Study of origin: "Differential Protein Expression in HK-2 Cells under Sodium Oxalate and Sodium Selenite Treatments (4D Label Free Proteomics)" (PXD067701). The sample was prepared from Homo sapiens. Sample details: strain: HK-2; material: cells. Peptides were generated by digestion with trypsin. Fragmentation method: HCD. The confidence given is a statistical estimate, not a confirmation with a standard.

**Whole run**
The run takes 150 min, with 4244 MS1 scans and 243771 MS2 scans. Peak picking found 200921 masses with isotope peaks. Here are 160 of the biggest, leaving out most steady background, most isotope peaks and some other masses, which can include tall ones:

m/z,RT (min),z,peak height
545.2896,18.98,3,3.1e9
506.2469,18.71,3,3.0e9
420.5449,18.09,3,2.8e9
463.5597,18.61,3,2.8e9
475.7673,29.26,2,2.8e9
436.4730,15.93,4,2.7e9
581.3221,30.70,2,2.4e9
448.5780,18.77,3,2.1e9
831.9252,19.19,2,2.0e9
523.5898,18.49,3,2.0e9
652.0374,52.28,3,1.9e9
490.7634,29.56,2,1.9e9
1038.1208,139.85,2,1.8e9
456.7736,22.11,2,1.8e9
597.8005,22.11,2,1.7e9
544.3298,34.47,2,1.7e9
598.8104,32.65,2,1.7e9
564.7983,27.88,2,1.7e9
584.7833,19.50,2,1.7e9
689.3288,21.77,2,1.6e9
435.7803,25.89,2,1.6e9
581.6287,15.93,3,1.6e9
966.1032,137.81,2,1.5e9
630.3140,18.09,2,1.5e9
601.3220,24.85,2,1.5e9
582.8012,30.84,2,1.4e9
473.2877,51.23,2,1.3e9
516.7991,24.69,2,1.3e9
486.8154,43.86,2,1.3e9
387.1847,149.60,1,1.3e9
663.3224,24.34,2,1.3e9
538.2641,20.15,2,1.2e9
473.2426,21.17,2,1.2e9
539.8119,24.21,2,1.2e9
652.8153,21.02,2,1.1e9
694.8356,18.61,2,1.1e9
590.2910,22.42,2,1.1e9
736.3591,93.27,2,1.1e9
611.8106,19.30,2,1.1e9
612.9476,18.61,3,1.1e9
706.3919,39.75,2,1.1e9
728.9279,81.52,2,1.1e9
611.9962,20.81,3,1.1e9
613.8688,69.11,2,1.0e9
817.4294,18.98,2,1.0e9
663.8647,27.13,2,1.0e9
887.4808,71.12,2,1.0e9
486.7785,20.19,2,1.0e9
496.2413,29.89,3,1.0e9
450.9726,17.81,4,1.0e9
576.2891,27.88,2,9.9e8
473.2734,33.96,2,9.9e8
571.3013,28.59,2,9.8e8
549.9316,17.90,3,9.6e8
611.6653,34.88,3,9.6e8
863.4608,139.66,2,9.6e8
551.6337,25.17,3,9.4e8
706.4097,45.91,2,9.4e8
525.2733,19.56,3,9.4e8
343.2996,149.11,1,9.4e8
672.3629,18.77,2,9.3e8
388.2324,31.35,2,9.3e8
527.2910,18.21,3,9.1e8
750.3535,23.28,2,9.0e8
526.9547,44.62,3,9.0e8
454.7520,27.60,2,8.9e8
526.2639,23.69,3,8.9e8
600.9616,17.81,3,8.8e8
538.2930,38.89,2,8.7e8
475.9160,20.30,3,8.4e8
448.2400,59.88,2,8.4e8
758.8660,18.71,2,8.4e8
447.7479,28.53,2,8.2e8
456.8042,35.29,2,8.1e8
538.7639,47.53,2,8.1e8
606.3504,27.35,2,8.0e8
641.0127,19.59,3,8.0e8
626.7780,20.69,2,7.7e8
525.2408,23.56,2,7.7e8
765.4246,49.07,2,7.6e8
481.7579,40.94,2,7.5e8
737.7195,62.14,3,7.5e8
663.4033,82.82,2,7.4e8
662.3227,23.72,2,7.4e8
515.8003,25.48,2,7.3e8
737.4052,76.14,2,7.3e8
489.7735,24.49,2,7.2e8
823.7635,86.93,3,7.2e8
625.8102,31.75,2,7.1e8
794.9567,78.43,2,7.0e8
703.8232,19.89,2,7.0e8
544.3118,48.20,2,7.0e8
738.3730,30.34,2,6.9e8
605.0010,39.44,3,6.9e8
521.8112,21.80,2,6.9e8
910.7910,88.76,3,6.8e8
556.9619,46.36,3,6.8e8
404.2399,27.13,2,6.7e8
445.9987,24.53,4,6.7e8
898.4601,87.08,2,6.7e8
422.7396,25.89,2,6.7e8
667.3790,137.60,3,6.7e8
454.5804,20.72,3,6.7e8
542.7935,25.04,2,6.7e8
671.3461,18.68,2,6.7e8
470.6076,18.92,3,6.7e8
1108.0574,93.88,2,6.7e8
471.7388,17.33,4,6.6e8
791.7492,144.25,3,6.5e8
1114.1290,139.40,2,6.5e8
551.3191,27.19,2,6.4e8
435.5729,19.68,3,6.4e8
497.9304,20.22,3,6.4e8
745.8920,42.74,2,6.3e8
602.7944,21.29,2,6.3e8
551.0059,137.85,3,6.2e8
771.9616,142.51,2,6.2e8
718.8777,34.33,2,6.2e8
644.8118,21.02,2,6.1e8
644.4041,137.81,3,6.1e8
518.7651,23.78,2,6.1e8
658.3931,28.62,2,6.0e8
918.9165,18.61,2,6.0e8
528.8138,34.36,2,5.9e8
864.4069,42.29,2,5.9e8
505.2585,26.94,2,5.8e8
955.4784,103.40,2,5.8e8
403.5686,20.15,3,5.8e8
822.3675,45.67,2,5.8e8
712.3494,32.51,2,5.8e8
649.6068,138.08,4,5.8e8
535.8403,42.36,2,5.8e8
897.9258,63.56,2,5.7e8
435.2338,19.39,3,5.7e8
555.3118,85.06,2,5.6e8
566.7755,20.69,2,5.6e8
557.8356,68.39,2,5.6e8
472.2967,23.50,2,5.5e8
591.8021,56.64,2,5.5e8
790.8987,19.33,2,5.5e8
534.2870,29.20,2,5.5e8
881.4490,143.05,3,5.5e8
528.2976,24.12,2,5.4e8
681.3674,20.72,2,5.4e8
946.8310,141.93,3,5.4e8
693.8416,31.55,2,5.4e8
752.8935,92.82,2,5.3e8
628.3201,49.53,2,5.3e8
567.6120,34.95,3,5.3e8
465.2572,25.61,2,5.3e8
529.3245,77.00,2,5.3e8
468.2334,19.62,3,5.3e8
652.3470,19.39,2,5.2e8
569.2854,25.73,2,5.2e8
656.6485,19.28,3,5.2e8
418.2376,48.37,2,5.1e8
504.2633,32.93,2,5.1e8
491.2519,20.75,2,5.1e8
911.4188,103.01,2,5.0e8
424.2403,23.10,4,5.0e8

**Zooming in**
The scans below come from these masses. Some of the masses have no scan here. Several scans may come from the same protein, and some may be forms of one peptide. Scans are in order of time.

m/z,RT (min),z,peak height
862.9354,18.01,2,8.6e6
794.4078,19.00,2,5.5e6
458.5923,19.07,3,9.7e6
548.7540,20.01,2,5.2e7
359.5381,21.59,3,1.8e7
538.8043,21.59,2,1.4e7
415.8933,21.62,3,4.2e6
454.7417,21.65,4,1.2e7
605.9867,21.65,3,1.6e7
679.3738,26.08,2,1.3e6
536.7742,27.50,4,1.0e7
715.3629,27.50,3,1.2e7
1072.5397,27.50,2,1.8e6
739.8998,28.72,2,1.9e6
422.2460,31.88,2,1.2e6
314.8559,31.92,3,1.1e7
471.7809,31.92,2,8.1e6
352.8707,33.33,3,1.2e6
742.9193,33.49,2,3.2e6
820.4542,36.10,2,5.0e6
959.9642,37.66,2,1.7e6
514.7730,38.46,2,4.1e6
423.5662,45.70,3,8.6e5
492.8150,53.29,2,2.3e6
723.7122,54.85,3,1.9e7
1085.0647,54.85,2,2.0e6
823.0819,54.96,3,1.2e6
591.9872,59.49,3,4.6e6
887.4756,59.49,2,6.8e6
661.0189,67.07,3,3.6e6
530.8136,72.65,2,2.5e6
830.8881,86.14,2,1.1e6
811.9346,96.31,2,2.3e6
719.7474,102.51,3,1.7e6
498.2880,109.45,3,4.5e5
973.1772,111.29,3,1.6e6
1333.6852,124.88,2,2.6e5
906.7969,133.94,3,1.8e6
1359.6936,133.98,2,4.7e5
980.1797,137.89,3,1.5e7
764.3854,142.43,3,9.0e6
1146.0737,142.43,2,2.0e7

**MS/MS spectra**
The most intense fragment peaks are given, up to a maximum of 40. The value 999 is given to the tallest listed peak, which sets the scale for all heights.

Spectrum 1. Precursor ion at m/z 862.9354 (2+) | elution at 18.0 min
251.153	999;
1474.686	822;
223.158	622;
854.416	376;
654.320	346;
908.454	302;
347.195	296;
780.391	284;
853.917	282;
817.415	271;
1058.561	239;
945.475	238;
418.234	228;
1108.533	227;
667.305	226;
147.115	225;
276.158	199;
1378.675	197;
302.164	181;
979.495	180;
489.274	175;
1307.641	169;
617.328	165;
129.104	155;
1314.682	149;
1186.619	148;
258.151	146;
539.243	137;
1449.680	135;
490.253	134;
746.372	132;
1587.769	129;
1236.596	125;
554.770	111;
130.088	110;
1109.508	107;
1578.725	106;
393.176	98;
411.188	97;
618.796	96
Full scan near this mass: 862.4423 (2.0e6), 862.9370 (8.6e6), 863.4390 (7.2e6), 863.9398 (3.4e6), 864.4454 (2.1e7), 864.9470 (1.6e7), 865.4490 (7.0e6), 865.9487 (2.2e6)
Proposed peptide: HLC(+57.02)QQLQAEQAAAEK, 99%
Source protein: Nuclear mitotic apparatus protein 1 (NUMA1, Q14980)
Peaks accounted for: y1 147.115; y2 276.158; y3 347.195; y4 418.234; y5 489.274; y6 617.328; y7 746.372; y8 817.415; y9 945.475; y10 1058.561; y11 1186.619; y12 1314.682; b2 251.153; b3 411.188; b4 539.243; b5 667.305; b6 780.391; b7 908.454; b8 979.495; b8^2 490.253; b9 1108.533; b9^2 554.770; b10 1236.596; b10^2 618.796; b11 1307.641; b11^2 654.320; b12 1378.675; b14 1578.725; y1-18 129.104; y1-17 130.088; y2-18 258.151; b3-18 393.176; a2 223.158; parent-18^2 853.917; parent-17^2 854.416

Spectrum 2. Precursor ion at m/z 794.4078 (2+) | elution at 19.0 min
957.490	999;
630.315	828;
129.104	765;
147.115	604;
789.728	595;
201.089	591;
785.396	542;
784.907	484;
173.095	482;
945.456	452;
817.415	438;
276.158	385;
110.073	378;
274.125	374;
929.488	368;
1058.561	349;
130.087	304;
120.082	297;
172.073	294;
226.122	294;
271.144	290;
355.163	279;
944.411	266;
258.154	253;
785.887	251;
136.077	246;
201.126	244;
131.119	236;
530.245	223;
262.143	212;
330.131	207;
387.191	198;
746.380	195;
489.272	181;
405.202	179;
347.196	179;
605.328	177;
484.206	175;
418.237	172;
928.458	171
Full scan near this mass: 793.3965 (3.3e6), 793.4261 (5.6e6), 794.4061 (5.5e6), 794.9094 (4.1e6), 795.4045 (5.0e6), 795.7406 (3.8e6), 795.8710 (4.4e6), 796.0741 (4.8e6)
Compared with scan 1, this peptide measures about 137.06 Da lighter. Shared peaks include that scan's y1, y2, y3, y4, y5, y7, y8 and y10. Moved by the same mass: that scan's b3 to 274.125 (b2 here), b5 to 530.245 (b4 here).
Proposed peptide: LC(+57.02)QQLQAEQAAAEK, 99%
Source protein: Nuclear mitotic apparatus protein 1 (NUMA1, Q14980)
Peaks accounted for: y1 147.115; y2 276.158; y3 347.196; y4 418.237; y5 489.272; y7 746.380; y8 817.415; y10 1058.561; b2 274.125; b4 530.245; y1-18 129.104; y1-17 130.087; parent-18^2 785.396; parent-17^2 785.887; internal-QAA 271.144

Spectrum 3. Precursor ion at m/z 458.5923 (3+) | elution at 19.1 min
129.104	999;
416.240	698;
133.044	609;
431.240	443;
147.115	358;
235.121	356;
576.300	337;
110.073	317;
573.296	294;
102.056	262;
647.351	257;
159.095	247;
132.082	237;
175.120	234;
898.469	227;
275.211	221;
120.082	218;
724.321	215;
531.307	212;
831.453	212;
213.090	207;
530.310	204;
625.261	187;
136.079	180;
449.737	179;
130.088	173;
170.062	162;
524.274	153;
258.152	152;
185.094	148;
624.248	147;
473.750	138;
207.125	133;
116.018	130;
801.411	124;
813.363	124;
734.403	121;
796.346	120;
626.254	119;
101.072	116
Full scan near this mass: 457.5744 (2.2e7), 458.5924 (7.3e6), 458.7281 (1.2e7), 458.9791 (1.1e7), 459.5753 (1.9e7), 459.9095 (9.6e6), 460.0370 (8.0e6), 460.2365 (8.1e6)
Proposed peptide: KLPHPDLPAEEK, 90%
Source protein: Ubiquitin carboxyl-terminal hydrolase 39 (USP39, Q53GS9)
Peaks accounted for: y1 147.115; y5 573.296; y7 801.411; y8 898.469; y8^2 449.737; y1-18 129.104; y1-17 130.088; y2-18 258.152; Imm-E 102.056; Imm-H 110.073

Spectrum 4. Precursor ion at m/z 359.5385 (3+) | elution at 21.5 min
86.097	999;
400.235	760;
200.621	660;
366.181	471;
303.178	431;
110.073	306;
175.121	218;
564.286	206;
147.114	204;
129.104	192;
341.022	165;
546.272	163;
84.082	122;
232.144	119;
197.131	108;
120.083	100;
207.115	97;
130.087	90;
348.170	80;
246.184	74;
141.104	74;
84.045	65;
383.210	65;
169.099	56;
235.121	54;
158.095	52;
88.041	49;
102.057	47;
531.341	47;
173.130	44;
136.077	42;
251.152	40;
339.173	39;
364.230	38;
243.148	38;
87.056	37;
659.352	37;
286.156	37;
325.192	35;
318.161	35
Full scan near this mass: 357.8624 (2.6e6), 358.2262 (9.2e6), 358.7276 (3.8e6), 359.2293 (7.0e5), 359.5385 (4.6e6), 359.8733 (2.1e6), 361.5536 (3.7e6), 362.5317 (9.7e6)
Proposed peptide: DLHPTLPAGR, 99%
Source protein: Cell cycle control protein 50A (TMEM30A, Q9NV96)
Peaks accounted for: y1 175.121; y2 232.144; y3 303.178; y4 400.235; y4^2 200.621; b3 366.181; b5 564.286; y1-17 158.095; y3-17 286.156; y4-17 383.210; b3-18 348.170; b5-18 546.272; b6-18 659.352; a1 88.041; internal-PA-28 141.104; internal-PA 169.099; internal-HP 235.121; internal-LH 251.152; Imm-L/I 86.097; Imm-H 110.073

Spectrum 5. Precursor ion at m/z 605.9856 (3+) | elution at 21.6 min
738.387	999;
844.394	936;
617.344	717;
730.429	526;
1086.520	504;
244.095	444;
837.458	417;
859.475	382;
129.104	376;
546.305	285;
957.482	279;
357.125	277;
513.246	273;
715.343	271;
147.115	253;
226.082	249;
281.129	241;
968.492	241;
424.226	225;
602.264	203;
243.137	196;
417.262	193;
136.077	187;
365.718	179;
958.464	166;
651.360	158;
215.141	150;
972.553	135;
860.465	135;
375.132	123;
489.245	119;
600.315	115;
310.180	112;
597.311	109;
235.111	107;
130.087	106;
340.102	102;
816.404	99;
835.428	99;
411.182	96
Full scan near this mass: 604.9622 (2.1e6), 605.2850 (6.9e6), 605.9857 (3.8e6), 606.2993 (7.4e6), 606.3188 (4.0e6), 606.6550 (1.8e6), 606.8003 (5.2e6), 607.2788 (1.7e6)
Proposed peptide: SNRDELELELAENRK, 99%
Source protein: Nuclear mitotic apparatus protein 1 (NUMA1, Q14980)
Peaks accounted for: y1 147.115; y3 417.262; y4 546.305; y5 617.344; y6 730.429; y6^2 365.718; y7 859.475; y8 972.553; b5 602.264; b6 715.343; b7 844.394; b8 957.482; b9 1086.520; b14^2 835.428; y1-18 129.104; y1-17 130.087; y5-17 600.315; internal-EL-28 215.141; internal-EL 243.137; internal-EN 244.095

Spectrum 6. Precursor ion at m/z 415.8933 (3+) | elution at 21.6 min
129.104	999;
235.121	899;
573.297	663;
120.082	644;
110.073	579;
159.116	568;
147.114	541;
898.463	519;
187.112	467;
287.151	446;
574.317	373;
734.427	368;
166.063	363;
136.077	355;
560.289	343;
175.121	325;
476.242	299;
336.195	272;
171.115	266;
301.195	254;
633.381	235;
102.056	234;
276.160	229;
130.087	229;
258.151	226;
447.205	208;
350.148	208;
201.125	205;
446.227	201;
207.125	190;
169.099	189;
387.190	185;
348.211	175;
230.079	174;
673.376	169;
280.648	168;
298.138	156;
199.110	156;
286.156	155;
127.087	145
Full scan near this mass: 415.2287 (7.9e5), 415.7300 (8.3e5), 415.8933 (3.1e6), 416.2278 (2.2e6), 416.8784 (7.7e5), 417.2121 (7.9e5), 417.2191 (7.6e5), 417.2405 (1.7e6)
Against scan 3, this peptide measures about 128.10 Da lighter. Shared peaks include that scan's y1, y5 and y8.
Proposed peptide: LPHPDLPAEEK, 99%
Source protein: Ubiquitin carboxyl-terminal hydrolase 39 (USP39, Q53GS9)
Peaks accounted for: y1 147.114; y2 276.160; y4 476.242; y5 573.297; y5^2 287.151; y8 898.463; b3 348.211; b5 560.289; b5^2 280.648; b6 673.376; y1-18 129.104; y1-17 130.087; y2-18 258.151; y3-18 387.190; internal-HPD 350.148; internal-PHPD 447.205; Imm-E 102.056; Imm-H 110.073

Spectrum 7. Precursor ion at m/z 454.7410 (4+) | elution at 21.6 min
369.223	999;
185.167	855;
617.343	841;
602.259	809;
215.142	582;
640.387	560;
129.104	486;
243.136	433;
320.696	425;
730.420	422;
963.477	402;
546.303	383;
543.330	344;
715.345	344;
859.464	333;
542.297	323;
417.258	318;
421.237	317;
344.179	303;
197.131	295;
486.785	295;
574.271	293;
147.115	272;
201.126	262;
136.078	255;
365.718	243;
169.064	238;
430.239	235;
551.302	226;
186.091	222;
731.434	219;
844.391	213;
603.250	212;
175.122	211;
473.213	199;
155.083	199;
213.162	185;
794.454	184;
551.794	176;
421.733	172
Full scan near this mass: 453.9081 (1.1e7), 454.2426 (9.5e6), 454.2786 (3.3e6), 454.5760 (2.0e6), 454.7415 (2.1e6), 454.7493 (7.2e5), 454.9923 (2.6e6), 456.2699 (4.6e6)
The same neutral mass as scan 5, at another charge and at about the same time. The peaks in common include scan 5's b7, y1, y3, y4, y5, y6, y6^2 and y7.
Proposed peptide: SNRDELELELAENRK, 99%
Source protein: Nuclear mitotic apparatus protein 1 (NUMA1, Q14980)
Peaks accounted for: y1 147.115; y3 417.258; y4 546.303; y5 617.343; y6 730.420; y6^2 365.718; y7 859.464; y7^2 430.239; y8^2 486.785; y9^2 551.302; b4 473.213; b5 602.259; b6 715.345; b7 844.391; y1-18 129.104; y7-18^2 421.237; y7-17^2 421.733; y9-18^2 542.297; internal-EL-28 215.142; internal-EL 243.136

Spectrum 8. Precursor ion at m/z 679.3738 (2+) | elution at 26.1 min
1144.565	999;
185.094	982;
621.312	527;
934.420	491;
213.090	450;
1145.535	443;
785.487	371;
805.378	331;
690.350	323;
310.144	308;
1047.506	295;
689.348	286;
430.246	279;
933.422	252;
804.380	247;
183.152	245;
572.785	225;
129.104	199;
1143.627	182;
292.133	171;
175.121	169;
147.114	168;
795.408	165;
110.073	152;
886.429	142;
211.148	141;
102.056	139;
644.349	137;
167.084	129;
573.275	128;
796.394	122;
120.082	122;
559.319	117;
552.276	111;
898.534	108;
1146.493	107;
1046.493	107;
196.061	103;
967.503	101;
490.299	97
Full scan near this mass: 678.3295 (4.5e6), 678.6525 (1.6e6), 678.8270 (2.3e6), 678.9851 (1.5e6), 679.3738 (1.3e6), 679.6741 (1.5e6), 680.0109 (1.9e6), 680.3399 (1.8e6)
Proposed peptide: VSEEQPVVTLEK, 40%
Source protein: Nuclear autoantigenic sperm protein (NASP, P49321), if the peptide is right
Peaks accounted for: y1 147.114; y7 785.487; y1-18 129.104; y11-17^2 621.312; Imm-E 102.056

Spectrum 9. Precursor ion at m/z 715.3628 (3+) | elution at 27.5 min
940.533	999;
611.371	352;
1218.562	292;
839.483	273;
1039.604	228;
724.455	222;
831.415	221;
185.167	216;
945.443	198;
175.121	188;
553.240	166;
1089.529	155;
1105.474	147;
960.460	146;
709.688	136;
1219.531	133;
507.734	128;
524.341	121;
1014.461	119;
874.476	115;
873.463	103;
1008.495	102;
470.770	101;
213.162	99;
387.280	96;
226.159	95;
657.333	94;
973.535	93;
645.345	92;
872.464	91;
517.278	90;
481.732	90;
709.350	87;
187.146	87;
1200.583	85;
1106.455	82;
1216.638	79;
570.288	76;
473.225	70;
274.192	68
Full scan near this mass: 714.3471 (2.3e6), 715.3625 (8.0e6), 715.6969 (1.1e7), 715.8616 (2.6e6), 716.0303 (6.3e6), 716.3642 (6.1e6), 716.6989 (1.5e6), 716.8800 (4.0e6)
Proposed peptide: KPTDGASSSNC(+57.02)VTDISHLVR, 99%
Source protein: Nuclear autoantigenic sperm protein (NASP, P49321)
Peaks accounted for: y1 175.121; y2 274.192; y3 387.280; y4 524.341; y5 611.371; y6 724.455; y7 839.483; y8 940.533; y8^2 470.770; y9 1039.604; y19^2 1008.495; b2 226.159; b6 570.288; b7 657.333; b10 945.443; b10^2 473.225; b11 1105.474; b11^2 553.240; parent-18^3 709.350; parent-17^3 709.688; internal-LV-28 185.167; internal-LV 213.162

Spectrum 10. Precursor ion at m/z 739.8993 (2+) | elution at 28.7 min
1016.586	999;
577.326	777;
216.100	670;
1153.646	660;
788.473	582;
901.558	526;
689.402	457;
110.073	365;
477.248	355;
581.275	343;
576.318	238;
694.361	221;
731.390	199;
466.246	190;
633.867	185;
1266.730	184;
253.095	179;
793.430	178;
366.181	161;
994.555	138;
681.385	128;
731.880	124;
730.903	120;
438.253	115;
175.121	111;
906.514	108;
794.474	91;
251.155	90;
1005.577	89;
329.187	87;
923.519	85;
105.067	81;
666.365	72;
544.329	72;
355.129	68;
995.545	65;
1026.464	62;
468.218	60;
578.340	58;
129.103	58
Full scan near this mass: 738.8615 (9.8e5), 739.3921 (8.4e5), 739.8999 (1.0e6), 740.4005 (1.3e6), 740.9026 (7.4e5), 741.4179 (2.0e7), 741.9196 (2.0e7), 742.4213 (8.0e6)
Proposed peptide: QNELAELHANLAR, 90%
Source protein: Nuclear mitotic apparatus protein 1 (NUMA1, Q14980)
Peaks accounted for: y1 175.121; y5 544.329; y6 681.385; y7 794.474; y8 923.519; y9 994.555; b3-17 355.129; b4-17 468.218; parent-18^2 730.903; parent-17^2 731.390; Imm-H 110.073

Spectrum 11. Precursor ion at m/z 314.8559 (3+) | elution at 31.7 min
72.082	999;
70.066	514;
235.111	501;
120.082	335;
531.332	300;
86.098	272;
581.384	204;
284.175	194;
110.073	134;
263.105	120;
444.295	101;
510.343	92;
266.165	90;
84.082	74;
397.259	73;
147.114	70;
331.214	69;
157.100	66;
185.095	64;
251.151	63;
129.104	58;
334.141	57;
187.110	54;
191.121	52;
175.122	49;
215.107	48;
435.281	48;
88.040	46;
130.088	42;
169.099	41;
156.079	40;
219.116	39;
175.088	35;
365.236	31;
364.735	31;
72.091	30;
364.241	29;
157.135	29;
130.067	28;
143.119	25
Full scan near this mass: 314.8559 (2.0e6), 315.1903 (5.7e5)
Proposed peptide: VDFALIHK, 99%
Source protein: Ribose-phosphate pyrophosphokinase 1 (PRPS1, P60891) (or a close relative)
Peaks accounted for: y1 147.114; y2 284.175; y3 397.259; y4 510.343; y5 581.384; b2 215.107; y1-18 129.104; y1-17 130.088; y2-18 266.165; a2 187.110; internal-FA-28 191.121; internal-FA 219.116; internal-DF-28 235.111; internal-IH 251.151; internal-DF 263.105; internal-DFA 334.141; internal-LIH 364.241; Imm-V 72.082; Imm-K-17 84.082; Imm-L/I 86.098; Imm-D 88.040; Imm-H 110.073; Imm-F 120.082

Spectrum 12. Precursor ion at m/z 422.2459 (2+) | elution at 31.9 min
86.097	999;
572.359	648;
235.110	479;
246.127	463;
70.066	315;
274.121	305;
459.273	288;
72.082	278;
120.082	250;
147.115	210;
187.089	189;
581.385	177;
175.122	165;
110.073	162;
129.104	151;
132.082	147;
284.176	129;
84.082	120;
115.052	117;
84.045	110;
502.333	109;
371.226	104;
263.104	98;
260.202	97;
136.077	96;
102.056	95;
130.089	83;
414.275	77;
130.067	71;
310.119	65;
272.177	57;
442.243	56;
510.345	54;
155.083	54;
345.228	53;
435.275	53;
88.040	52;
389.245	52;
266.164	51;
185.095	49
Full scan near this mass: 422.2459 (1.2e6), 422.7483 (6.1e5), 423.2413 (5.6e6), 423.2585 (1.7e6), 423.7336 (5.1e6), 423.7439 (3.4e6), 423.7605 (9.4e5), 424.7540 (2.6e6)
Compared with scan 11, this peptide measures about 99.07 Da lighter. The peaks in common include scan 11's y1, y2, y4 and y5.
Proposed peptide: DFALIHK, 55%
Source protein: Ribose-phosphate pyrophosphokinase 1 (PRPS1, P60891) (or a close relative), if the peptide is right
Peaks accounted for: y1 147.115; y2 284.176; y4 510.345; y5 581.385; b2 263.104; y1-18 129.104; y1-17 130.089; y2-18 266.164; a1 88.040; a2 235.110; internal-ALIH 435.275; Imm-K-17 84.082; Imm-L/I 86.097; Imm-H 110.073; Imm-F 120.082

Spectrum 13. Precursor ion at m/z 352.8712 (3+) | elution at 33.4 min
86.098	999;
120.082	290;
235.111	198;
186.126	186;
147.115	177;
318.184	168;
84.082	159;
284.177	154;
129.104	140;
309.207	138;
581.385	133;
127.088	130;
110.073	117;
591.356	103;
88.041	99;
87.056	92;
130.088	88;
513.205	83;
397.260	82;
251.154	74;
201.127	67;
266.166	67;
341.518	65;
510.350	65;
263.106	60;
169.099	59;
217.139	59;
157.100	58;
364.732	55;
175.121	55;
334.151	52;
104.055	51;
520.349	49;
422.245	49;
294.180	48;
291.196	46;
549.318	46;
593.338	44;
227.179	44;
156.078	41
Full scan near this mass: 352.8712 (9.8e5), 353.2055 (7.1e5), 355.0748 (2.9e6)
Against scan 11, this peptide measures about 114.05 Da heavier. The peaks in common include scan 11's y1, y2, y3, y4 and y5.
Proposed peptide: NVDFALIHK, 99%
Source protein: Ribose-phosphate pyrophosphokinase 1 (PRPS1, P60891) (or a close relative)
Peaks accounted for: y1 147.115; y2 284.177; y3 397.260; y4 510.350; y5 581.385; y5^2 291.196; y6^2 364.732; y7^2 422.245; y1-18 129.104; y1-17 130.088; y2-18 266.166; a1 87.056; a2 186.126; internal-LI 227.179; internal-DF-28 235.111; internal-IH 251.154; internal-DF 263.106; Imm-K-17 84.082; Imm-L/I 86.098; Imm-D 88.041; Imm-H 110.073; Imm-F 120.082

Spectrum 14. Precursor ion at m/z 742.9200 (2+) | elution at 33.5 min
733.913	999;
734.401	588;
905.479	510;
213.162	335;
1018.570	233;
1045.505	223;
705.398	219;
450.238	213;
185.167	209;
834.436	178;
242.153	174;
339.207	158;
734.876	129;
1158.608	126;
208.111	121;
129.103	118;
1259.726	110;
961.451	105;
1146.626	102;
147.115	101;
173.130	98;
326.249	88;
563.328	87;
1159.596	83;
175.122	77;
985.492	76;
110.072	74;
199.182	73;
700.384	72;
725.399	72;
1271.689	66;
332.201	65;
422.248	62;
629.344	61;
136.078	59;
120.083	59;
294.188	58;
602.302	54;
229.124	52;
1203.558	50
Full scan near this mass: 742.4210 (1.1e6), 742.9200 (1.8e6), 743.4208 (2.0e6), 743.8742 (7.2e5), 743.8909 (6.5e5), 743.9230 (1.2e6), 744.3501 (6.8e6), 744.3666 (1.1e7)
Proposed peptide: QPIQIAEGTGITTR, 90%
Source protein: Nuclear mitotic apparatus protein 1 (NUMA1, Q14980)
Peaks accounted for: y1 175.122; y7 705.398; y8 834.436; y9 905.479; y10 1018.570; y11 1146.626; y12 1259.726; b3 339.207; b2-18 208.111; b4-17 450.238; b5-17 563.328; parent-18^2 733.913; parent-17^2 734.401; internal-IQ 242.153

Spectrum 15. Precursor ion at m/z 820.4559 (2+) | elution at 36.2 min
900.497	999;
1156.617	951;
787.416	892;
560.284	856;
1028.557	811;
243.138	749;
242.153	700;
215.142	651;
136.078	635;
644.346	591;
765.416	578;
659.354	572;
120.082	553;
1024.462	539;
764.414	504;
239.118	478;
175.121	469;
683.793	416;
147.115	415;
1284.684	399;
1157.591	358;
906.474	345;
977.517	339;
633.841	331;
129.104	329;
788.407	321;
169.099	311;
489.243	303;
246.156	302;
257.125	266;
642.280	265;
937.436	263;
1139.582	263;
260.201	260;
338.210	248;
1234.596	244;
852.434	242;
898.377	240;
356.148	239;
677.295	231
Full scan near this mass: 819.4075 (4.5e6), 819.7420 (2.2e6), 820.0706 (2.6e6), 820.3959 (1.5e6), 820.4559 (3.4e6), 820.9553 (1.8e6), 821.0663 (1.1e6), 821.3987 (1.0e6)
Proposed peptide: EILQQQLQVANEAR, 99%
Source protein: Nuclear mitotic apparatus protein 1 (NUMA1, Q14980)
Peaks accounted for: y1 175.121; y2 246.156; y4 489.243; y5 560.284; y6 659.354; y7 787.416; y8 900.497; y9 1028.557; y10 1156.617; y11 1284.684; b2 243.138; y10-17 1139.582; y11-18^2 633.841; b3-18 338.210; a2 215.142; internal-LQ 242.153; internal-QQ 257.125

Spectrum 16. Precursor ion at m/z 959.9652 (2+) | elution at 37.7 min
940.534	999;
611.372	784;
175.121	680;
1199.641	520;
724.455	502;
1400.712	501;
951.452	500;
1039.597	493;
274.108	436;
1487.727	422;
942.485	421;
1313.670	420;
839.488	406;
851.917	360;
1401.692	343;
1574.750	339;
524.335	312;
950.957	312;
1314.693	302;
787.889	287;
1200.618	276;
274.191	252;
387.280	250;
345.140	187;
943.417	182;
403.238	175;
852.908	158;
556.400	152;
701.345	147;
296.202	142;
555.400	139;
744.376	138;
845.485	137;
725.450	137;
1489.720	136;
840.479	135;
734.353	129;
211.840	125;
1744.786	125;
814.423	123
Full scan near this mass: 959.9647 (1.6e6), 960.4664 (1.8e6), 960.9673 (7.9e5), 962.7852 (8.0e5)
Relative to scan 9, the neutral mass is about 225.15 Da lighter. The peaks in common include that scan's y2, y3, y4, y5, y6, y7, y8 and y9. Moved by the same mass: scan 9's b6 to 345.140 (b4 here).
Proposed peptide: TDGASSSNC(+57.02)VTDISHLVR, 99%
Source protein: Nuclear autoantigenic sperm protein (NASP, P49321)
Peaks accounted for: y1 175.121; y2 274.191; y3 387.280; y4 524.335; y5 611.372; y6 724.455; y7 839.488; y8 940.534; y9 1039.597; y10 1199.641; y11 1313.670; y12 1400.712; y13 1487.727; y13^2 744.376; y14 1574.750; y14^2 787.889; y16^2 851.917; b3 274.108; b4 345.140; b17 1744.786; parent-18^2 950.957; parent-17^2 951.452

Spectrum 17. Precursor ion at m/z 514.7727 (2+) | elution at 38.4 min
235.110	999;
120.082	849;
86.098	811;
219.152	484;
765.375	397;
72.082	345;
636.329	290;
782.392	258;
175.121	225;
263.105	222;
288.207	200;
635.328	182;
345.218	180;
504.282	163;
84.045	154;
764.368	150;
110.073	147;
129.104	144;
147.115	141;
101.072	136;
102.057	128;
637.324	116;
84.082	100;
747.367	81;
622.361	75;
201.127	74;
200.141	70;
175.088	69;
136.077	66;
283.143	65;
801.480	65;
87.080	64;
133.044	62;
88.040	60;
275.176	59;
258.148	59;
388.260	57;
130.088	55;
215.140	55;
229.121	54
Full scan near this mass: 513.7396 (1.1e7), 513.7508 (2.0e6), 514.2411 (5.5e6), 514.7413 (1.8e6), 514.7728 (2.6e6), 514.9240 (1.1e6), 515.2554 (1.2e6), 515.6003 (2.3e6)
Proposed peptide: FVC(+57.02)SFLQK, 99%
Source protein: Nuclear mitotic apparatus protein 1 (NUMA1, Q14980)
Peaks accounted for: y1 147.115; y2 275.176; y3 388.260; y5 622.361; y6 782.392; y1-18 129.104; y1-17 130.088; y2-17 258.148; y6-18 764.368; y6-17 765.375; a2 219.152; internal-SF 235.110; Imm-V 72.082; Imm-Q-17 84.045; Imm-K-17 84.082; Imm-L/I 86.098; Imm-Q 101.072; Imm-F 120.082; Imm-C(cam) 133.044

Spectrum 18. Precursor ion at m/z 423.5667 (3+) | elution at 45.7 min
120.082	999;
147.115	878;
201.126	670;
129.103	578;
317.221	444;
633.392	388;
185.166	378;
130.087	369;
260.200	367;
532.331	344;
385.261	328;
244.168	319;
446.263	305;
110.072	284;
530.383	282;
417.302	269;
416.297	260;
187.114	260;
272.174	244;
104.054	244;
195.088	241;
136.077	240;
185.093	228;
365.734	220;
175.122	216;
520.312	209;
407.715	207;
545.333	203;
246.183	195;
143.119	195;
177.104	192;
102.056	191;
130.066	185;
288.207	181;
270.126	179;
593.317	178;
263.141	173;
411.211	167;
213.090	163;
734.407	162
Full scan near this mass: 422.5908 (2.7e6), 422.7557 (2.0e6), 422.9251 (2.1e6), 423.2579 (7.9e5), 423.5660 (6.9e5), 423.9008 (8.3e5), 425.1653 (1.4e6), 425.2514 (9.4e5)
Proposed peptide: DIGHGLMVGELK, 80%
Source protein: Transcription initiation factor TFIID subunit 5 (TAF5, Q15542), if the peptide is right
Peaks accounted for: y1 147.115; y2 260.200; y4 446.263; y5 545.333; y1-18 129.103; y1-17 130.087; a2 201.126; Imm-E 102.056; Imm-M 104.054; Imm-H 110.072

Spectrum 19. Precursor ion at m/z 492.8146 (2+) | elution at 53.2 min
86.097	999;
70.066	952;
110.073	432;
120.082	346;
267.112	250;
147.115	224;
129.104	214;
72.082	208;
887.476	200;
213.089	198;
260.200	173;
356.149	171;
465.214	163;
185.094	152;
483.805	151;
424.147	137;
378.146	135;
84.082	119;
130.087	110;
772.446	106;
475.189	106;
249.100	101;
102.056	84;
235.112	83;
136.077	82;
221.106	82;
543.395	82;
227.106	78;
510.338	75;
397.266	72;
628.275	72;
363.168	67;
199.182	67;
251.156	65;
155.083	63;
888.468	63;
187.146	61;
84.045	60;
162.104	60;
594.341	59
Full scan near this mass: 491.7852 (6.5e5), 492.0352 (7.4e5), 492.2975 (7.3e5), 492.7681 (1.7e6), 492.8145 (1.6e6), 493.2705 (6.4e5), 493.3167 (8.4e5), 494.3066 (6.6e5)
Proposed peptide: QAELAVILK, 45%
Source protein: Nuclear mitotic apparatus protein 1 (NUMA1, Q14980), if the peptide is right
Peaks accounted for: y1 147.115; y2 260.200; y5 543.395; y1-18 129.104; y1-17 130.087; parent-18^2 483.805; Imm-V 72.082; Imm-E-18 84.045; Imm-K-17 84.082; Imm-L/I 86.097; Imm-E 102.056

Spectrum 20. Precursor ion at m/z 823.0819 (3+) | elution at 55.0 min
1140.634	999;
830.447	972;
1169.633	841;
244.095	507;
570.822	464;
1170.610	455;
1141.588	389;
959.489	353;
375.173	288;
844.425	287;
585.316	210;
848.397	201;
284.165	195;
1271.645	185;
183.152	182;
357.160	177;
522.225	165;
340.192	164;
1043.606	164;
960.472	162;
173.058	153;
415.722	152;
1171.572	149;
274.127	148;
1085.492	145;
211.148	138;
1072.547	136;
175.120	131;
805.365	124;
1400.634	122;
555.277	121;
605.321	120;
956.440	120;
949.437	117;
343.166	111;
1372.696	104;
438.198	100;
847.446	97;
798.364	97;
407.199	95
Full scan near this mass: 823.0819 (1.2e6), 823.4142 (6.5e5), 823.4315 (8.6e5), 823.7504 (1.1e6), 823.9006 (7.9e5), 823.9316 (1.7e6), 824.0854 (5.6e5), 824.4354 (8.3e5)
Proposed peptide: DGAVN(+0.98)GPSVVGDQTPIEPQTSIER, 80%
Source protein: Nuclear autoantigenic sperm protein (NASP, P49321), if the peptide is right
Peaks accounted for: y1 175.120; y5 605.321; y7 830.447; y7^2 415.722; y8 959.489; y9 1072.547; y10 1169.633; y10^2 585.316; b2 173.058; b3 244.095; b4 343.166; b9 798.364; internal-PSV 284.165; internal-PIE 340.192

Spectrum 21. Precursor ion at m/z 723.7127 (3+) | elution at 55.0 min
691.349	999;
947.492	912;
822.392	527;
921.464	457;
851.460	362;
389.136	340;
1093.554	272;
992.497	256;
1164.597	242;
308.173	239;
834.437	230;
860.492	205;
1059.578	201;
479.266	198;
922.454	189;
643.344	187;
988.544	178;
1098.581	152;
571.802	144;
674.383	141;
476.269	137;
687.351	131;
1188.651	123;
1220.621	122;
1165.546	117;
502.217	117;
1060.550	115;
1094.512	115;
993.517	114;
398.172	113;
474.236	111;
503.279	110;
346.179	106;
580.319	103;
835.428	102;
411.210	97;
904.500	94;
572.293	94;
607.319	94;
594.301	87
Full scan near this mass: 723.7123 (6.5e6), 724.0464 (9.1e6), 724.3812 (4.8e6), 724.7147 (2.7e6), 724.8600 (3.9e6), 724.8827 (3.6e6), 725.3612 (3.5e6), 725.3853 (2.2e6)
Proposed peptide: IGHPAPNFK(+43.01)ATAVMPDGQFK, 90%
Source protein: Peroxiredoxin-1 (PRDX1, Q06830)
Peaks accounted for: y4 479.266; y5 594.301; y6 691.349; y6^2 346.179; y7 822.392; y8 921.464; y9 992.497; y10 1093.554; y11 1164.597; b3 308.173; b5 476.269; b8 834.437; b9^2 503.279; b11-18^2 580.319; internal-PDGQ 398.172

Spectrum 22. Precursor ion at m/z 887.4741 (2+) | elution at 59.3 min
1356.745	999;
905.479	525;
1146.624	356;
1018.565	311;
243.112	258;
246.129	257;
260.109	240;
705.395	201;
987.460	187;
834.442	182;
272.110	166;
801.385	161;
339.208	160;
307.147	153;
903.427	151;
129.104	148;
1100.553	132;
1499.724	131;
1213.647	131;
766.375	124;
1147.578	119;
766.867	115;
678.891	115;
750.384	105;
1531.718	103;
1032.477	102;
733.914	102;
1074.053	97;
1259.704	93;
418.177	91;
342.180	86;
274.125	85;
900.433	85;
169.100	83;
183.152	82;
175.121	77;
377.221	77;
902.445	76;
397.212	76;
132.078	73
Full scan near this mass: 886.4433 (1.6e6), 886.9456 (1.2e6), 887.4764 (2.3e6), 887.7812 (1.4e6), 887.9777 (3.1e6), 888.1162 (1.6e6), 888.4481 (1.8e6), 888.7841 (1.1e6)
Compared with scan 14, this peptide measures about 289.11 Da heavier. The peaks in common include that scan's y1, y7, y8, y9, y10, y11 and y12.
Proposed peptide: ASMQPIQIAEGTGITTR, 99%
Source protein: Nuclear mitotic apparatus protein 1 (NUMA1, Q14980)
Peaks accounted for: y1 175.121; y3 377.221; y7 705.395; y8 834.442; y9 905.479; y10 1018.565; y11 1146.624; y12 1259.704; y13 1356.745; y13^2 678.891; b4 418.177; y14-18^2 733.914; b3-18 272.110; internal-MQ 260.109; internal-QPI 339.208

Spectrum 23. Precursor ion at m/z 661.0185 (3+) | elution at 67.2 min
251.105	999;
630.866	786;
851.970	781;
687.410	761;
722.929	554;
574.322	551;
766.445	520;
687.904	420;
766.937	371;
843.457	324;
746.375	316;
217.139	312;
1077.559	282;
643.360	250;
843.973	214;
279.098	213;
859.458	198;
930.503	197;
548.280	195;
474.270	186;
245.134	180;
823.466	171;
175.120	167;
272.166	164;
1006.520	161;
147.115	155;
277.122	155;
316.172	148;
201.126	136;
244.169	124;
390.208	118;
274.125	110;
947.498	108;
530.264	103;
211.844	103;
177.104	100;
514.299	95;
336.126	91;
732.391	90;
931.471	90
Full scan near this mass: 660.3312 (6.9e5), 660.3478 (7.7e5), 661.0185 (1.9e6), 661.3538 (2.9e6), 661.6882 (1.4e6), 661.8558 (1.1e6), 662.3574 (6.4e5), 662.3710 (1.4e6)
Proposed peptide: DYGNSALLSLPGYRPTTR, 99%
Source protein: Nuclear mitotic apparatus protein 1 (NUMA1, Q14980)
Peaks accounted for: y1 175.120; y4 474.270; y8 947.498; y10^2 574.322; y11^2 630.866; y12^2 687.410; y13^2 722.929; y14^2 766.445; y15^2 823.466; y16^2 851.970; b2 279.098; b3 336.126; y8-17 930.503; y16-17^2 843.457; a2 251.105; internal-LS 201.126; internal-SAL 272.166

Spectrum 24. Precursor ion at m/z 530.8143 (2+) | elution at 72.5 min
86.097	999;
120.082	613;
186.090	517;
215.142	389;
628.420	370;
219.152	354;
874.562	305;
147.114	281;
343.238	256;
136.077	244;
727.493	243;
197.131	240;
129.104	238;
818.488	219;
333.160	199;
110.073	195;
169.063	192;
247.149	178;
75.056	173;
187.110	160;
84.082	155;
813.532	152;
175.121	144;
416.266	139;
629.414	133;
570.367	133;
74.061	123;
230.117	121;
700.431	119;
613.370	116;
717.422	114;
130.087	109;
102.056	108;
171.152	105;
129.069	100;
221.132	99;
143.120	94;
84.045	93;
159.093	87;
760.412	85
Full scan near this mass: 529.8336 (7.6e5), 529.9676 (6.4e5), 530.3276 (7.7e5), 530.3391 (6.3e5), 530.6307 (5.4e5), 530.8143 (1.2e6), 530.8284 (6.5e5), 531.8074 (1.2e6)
Proposed peptide: EITFNLPVK, 85%
Source protein: Dolichyl pyrophosphate Man9GlcNAc2 alpha-1,3-glucosyltransferase (ALG6, Q9Y672)
Peaks accounted for: y1 147.114; y3 343.238; y5 570.367; y7 818.488; y1-18 129.104; y1-17 130.087; a1 102.056; a2 215.142; Imm-T 74.061; Imm-E-18 84.045; Imm-K-17 84.082; Imm-L/I 86.097; Imm-F 120.082

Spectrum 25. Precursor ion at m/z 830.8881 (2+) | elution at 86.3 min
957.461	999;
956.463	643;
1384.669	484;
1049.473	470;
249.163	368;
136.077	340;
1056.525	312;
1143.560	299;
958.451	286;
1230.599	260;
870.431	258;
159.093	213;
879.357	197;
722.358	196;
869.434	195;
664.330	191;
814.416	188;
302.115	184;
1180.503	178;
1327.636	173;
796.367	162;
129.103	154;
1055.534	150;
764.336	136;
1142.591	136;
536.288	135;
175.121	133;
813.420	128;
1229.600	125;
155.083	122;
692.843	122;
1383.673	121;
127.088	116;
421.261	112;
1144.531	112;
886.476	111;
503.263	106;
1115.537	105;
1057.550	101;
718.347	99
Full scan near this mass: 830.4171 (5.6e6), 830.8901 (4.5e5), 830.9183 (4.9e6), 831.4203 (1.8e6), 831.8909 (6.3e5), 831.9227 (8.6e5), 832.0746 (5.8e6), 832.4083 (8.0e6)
Proposed peptide: no peptide assigned

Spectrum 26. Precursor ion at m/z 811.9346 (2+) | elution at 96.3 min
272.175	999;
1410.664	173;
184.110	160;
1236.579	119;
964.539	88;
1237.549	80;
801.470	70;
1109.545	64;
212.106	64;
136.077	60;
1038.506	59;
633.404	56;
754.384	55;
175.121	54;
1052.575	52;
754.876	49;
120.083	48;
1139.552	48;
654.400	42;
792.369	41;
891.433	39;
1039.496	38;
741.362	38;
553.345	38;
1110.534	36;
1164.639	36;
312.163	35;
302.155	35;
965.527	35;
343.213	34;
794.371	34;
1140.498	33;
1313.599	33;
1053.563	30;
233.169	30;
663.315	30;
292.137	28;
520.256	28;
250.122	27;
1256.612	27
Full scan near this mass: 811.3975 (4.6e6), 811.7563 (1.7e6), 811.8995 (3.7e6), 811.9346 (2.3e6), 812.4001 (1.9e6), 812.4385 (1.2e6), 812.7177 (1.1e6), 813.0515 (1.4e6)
Proposed peptide: ESLESLYFTPIPAR, 90%
Source protein: Nuclear mitotic apparatus protein 1 (NUMA1, Q14980)
Peaks accounted for: y1 175.121; y3 343.213; y5 553.345; y6 654.400; y7 801.470; y8 964.539; y10 1164.639; b3-18 312.163; Imm-F 120.083; Imm-Y 136.077

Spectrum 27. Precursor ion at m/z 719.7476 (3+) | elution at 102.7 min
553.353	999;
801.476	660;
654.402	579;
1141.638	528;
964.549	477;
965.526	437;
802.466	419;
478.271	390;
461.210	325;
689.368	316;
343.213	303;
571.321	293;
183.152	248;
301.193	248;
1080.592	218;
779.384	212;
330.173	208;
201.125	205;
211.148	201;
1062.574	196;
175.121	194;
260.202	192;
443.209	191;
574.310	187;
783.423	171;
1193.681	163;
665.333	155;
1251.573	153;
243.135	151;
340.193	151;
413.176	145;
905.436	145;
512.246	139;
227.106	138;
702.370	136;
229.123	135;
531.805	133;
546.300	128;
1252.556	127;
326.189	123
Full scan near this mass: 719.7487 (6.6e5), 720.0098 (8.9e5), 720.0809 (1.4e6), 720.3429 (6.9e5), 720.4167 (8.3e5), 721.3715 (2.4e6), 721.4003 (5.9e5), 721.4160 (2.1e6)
Against scan 26, this peptide measures about 534.37 Da heavier. Shared peaks include scan 26's y1, y3, y5, y6, y7 and y8.
Proposed peptide: LPPKVESLESLYFTPIPAR, 90%
Source protein: Nuclear mitotic apparatus protein 1 (NUMA1, Q14980)
Peaks accounted for: y1 175.121; y3 343.213; y5 553.353; y6 654.402; y7 801.476; y8 964.549; b2 211.148; b10 1080.592; b11 1193.681; y3-17 326.189; y10-17^2 574.310; y17-17^2 965.526; b10-18^2 531.805; a2 183.152; internal-SL 201.125; internal-VE 229.123; internal-LE 243.135; internal-ESL 330.173

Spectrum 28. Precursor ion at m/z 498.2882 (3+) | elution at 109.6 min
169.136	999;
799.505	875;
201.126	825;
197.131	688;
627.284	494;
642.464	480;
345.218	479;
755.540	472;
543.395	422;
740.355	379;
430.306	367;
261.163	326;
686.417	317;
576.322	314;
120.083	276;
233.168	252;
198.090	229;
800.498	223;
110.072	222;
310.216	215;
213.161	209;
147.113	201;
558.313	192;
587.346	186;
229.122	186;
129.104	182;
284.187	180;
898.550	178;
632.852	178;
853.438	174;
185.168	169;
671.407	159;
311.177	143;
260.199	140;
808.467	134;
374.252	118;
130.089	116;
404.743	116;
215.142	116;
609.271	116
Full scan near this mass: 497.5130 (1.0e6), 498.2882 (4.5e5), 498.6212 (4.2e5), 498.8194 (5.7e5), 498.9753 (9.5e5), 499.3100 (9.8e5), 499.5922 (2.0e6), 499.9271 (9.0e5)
Proposed peptide: DILTEIHLFVHR, 70%
Source protein: Replication factor C subunit 5 (RFC5, P40937), if the peptide is right
Peaks accounted for: y4 558.313; y5 671.407; y6 808.467; y6^2 404.743; y9^2 576.322; y10^2 632.852; b2 229.122; a2 201.126; Imm-H 110.072; Imm-F 120.083

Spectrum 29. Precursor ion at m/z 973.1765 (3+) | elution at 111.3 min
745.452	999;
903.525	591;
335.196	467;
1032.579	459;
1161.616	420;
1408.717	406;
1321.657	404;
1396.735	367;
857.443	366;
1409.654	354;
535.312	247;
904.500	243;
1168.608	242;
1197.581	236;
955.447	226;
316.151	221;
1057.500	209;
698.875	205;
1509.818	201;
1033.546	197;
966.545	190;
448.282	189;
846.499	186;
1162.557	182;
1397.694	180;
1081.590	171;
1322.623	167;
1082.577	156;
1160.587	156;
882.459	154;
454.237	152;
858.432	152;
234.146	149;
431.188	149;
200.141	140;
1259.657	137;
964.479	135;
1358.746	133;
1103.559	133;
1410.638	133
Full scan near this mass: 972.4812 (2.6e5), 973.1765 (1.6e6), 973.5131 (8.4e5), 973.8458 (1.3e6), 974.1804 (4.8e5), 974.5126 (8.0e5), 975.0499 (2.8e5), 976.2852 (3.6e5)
Proposed peptide: AKPQLDLSIDSLDLSC(+57.02)EEGTPLSITSK, 99%
Source protein: Nuclear mitotic apparatus protein 1 (NUMA1, Q14980)
Peaks accounted for: y2 234.146; y3 335.196; y4 448.282; y5 535.312; y7 745.452; y8 846.499; y9 903.525; y10 1032.579; y11 1161.616; y12 1321.657; b2 200.141; b9 966.545; b10 1081.590; b11 1168.608; b13 1396.735; b13^2 698.875; b14 1509.818; internal-DLS 316.151; internal-PQLD 454.237

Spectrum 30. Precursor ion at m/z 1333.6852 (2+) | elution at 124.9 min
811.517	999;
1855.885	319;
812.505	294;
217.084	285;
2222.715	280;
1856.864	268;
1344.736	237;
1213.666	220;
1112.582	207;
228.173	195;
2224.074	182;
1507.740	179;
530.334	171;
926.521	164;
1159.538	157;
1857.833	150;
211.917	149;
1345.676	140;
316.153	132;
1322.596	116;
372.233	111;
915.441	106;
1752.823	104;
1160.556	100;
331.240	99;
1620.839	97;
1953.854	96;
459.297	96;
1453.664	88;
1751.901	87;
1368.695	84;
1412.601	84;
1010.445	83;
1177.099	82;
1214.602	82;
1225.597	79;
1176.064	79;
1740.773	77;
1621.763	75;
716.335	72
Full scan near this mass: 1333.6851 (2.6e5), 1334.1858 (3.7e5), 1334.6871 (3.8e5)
Proposed peptide: SEVKPTASDMLYMTWDPALAQIAK, 90%
Source protein: Glioma pathogenesis-related protein 1 (GLIPR1, P48060)
Peaks accounted for: y3 331.240; y4 459.297; y5 530.334; y8 811.517; y9 926.521; y11 1213.666; y13 1507.740; y14 1620.839; y15 1751.901; b2 217.084; b3 316.153; b9 915.441; b13 1453.664; b15 1740.773; b21-18^2 1159.538; internal-VK 228.173

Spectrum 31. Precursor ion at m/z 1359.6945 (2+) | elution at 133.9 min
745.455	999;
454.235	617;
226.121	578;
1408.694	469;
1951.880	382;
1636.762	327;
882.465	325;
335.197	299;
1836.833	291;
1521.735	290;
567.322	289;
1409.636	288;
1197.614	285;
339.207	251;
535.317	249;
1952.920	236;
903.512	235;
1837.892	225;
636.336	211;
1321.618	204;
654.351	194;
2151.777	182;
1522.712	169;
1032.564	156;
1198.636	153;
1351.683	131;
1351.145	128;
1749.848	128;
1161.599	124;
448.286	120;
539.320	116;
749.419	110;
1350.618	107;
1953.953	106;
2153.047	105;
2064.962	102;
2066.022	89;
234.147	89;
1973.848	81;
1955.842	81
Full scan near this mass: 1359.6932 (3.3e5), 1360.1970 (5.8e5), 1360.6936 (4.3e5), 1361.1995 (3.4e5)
Compared with scan 29, this peptide measures about 199.13 Da lighter. The peaks in common include scan 29's y2, y3, y4, y5, y7, y9, y10 and y11. Moved by the same mass: scan 29's b10 to 882.465 (b8 here), b13 to 1197.614 (b11 here).
Proposed peptide: PQLDLSIDSLDLSC(+57.02)EEGTPLSITSK, 99%
Source protein: Nuclear mitotic apparatus protein 1 (NUMA1, Q14980)
Peaks accounted for: y2 234.147; y3 335.197; y4 448.286; y5 535.317; y7 745.455; y9 903.512; y10 1032.564; y11 1161.599; y12 1321.618; y13 1408.694; y14 1521.735; y15 1636.762; y16 1749.848; y18 1951.880; y19 2064.962; b2 226.121; b3 339.207; b4 454.235; b5 567.322; b6 654.351; b8 882.465; b11 1197.614; b6-18 636.336; b7-18 749.419; a5 539.320; parent-17^2 1351.145

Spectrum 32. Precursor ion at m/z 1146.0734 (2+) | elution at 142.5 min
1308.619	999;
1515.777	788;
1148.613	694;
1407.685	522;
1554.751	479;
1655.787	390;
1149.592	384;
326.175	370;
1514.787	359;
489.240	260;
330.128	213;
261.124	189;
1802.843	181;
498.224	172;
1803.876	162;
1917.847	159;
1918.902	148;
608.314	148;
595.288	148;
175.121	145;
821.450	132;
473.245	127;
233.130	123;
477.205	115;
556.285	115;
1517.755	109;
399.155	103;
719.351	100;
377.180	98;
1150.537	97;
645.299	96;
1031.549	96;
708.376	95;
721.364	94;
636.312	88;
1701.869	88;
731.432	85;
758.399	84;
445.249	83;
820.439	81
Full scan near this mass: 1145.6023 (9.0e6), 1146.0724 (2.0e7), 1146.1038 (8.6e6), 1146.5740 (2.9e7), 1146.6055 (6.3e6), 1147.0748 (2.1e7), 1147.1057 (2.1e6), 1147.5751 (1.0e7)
Proposed peptide: YPLDFTFVC(+57.02)PTEIIAFSDR, 99%
Source protein: Peroxiredoxin-1 (PRDX1, Q06830)
Peaks accounted for: y1 175.121; y3 377.180; y5 595.288; y6 708.376; y7 821.450; y10 1148.613; y11 1308.619; y12 1407.685; y13 1554.751; y14 1655.787; y15 1802.843; b2 261.124; b4 489.240; b5 636.312; b6-18 719.351; a2 233.130; a5 608.314; internal-PLD 326.175; internal-PLDF 473.245

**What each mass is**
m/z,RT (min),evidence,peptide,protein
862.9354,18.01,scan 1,HLC(+57.02)QQLQAEQAAAEK,NUMA1
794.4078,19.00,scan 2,LC(+57.02)QQLQAEQAAAEK,NUMA1
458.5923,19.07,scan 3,KLPHPDLPAEEK,USP39
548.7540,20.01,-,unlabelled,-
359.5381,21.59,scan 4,DLHPTLPAGR,TMEM30A
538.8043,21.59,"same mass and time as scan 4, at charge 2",DLHPTLPAGR,TMEM30A
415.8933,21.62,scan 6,LPHPDLPAEEK,USP39
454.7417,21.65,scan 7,SNRDELELELAENRK,NUMA1
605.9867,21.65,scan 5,SNRDELELELAENRK,NUMA1
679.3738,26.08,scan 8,VSEEQPVVTLEK (only a guess),"NASP, if the peptide is right"
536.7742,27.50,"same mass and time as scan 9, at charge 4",KPTDGASSSNC(+57.02)VTDISHLVR,NASP
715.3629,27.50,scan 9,KPTDGASSSNC(+57.02)VTDISHLVR,NASP
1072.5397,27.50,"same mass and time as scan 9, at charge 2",KPTDGASSSNC(+57.02)VTDISHLVR,NASP
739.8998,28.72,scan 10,QNELAELHANLAR,NUMA1
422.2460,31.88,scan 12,DFALIHK (uncertain),"PRPS1 (or a close relative), if the peptide is right"
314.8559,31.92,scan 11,VDFALIHK,PRPS1 (or a close relative)
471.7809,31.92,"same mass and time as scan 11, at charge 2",VDFALIHK,PRPS1 (or a close relative)
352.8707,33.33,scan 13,NVDFALIHK,PRPS1 (or a close relative)
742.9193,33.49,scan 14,QPIQIAEGTGITTR,NUMA1
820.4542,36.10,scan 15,EILQQQLQVANEAR,NUMA1
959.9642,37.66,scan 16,TDGASSSNC(+57.02)VTDISHLVR,NASP
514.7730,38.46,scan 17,FVC(+57.02)SFLQK,NUMA1
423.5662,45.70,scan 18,DIGHGLMVGELK (uncertain),"TAF5, if the peptide is right"
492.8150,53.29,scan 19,QAELAVILK (only a guess),"NUMA1, if the peptide is right"
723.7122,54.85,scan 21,IGHPAPNFK(+43.01)ATAVMPDGQFK,PRDX1
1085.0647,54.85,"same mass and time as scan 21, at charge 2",IGHPAPNFK(+43.01)ATAVMPDGQFK,PRDX1
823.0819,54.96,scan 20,DGAVN(+0.98)GPSVVGDQTPIEPQTSIER (uncertain),"NASP, if the peptide is right"
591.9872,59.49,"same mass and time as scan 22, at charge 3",ASMQPIQIAEGTGITTR,NUMA1
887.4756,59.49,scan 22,ASMQPIQIAEGTGITTR,NUMA1
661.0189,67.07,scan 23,DYGNSALLSLPGYRPTTR,NUMA1
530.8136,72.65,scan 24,EITFNLPVK,ALG6
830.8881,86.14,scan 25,unlabelled,-
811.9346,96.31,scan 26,ESLESLYFTPIPAR,NUMA1
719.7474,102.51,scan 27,LPPKVESLESLYFTPIPAR,NUMA1
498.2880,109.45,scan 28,DILTEIHLFVHR (uncertain),"RFC5, if the peptide is right"
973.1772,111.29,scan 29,AKPQLDLSIDSLDLSC(+57.02)EEGTPLSITSK,NUMA1
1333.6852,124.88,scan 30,SEVKPTASDMLYMTWDPALAQIAK,GLIPR1
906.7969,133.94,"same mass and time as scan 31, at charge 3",PQLDLSIDSLDLSC(+57.02)EEGTPLSITSK,NUMA1
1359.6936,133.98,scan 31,PQLDLSIDSLDLSC(+57.02)EEGTPLSITSK,NUMA1
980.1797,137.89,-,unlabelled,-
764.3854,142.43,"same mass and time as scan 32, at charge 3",YPLDFTFVC(+57.02)PTEIIAFSDR,PRDX1
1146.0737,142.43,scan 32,YPLDFTFVC(+57.02)PTEIIAFSDR,PRDX1

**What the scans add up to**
- Scans 1, 2, 5, 7, 10, 14, 15, 17, 22, 23, 26, 27, 29 and 31: 13 peptides of Nuclear mitotic apparatus protein 1 (NUMA1, Q14980). These scans cover residues 63-70, 228-242, 618-631, 871-883, 1365-1379, 1714-1740, 1763-1781, 1864-1881 and 1968-1984 of its 2115 residues. Scan 19 may belong here too.
- Scans 3 and 6: 2 peptides of Ubiquitin carboxyl-terminal hydrolase 39 (USP39, Q53GS9). These scans cover residues 359-370 of its 565 residues.
- Scans 9 and 16: 2 peptides of Nuclear autoantigenic sperm protein (NASP, P49321). These scans cover residues 698-717 of its 788 residues. Scans 8 and 20 may belong here too.
- Scans 11 and 13: 2 peptides of Ribose-phosphate pyrophosphokinase 1 (PRPS1, P60891). These scans cover residues 186-194 of its 318 residues. Each could also come from a close relative. Scan 12 may belong here too.
- Scans 21 and 32: 2 peptides of Peroxiredoxin-1 (PRDX1, Q06830). These scans cover residues 8-27 and 44-62 of its 199 residues.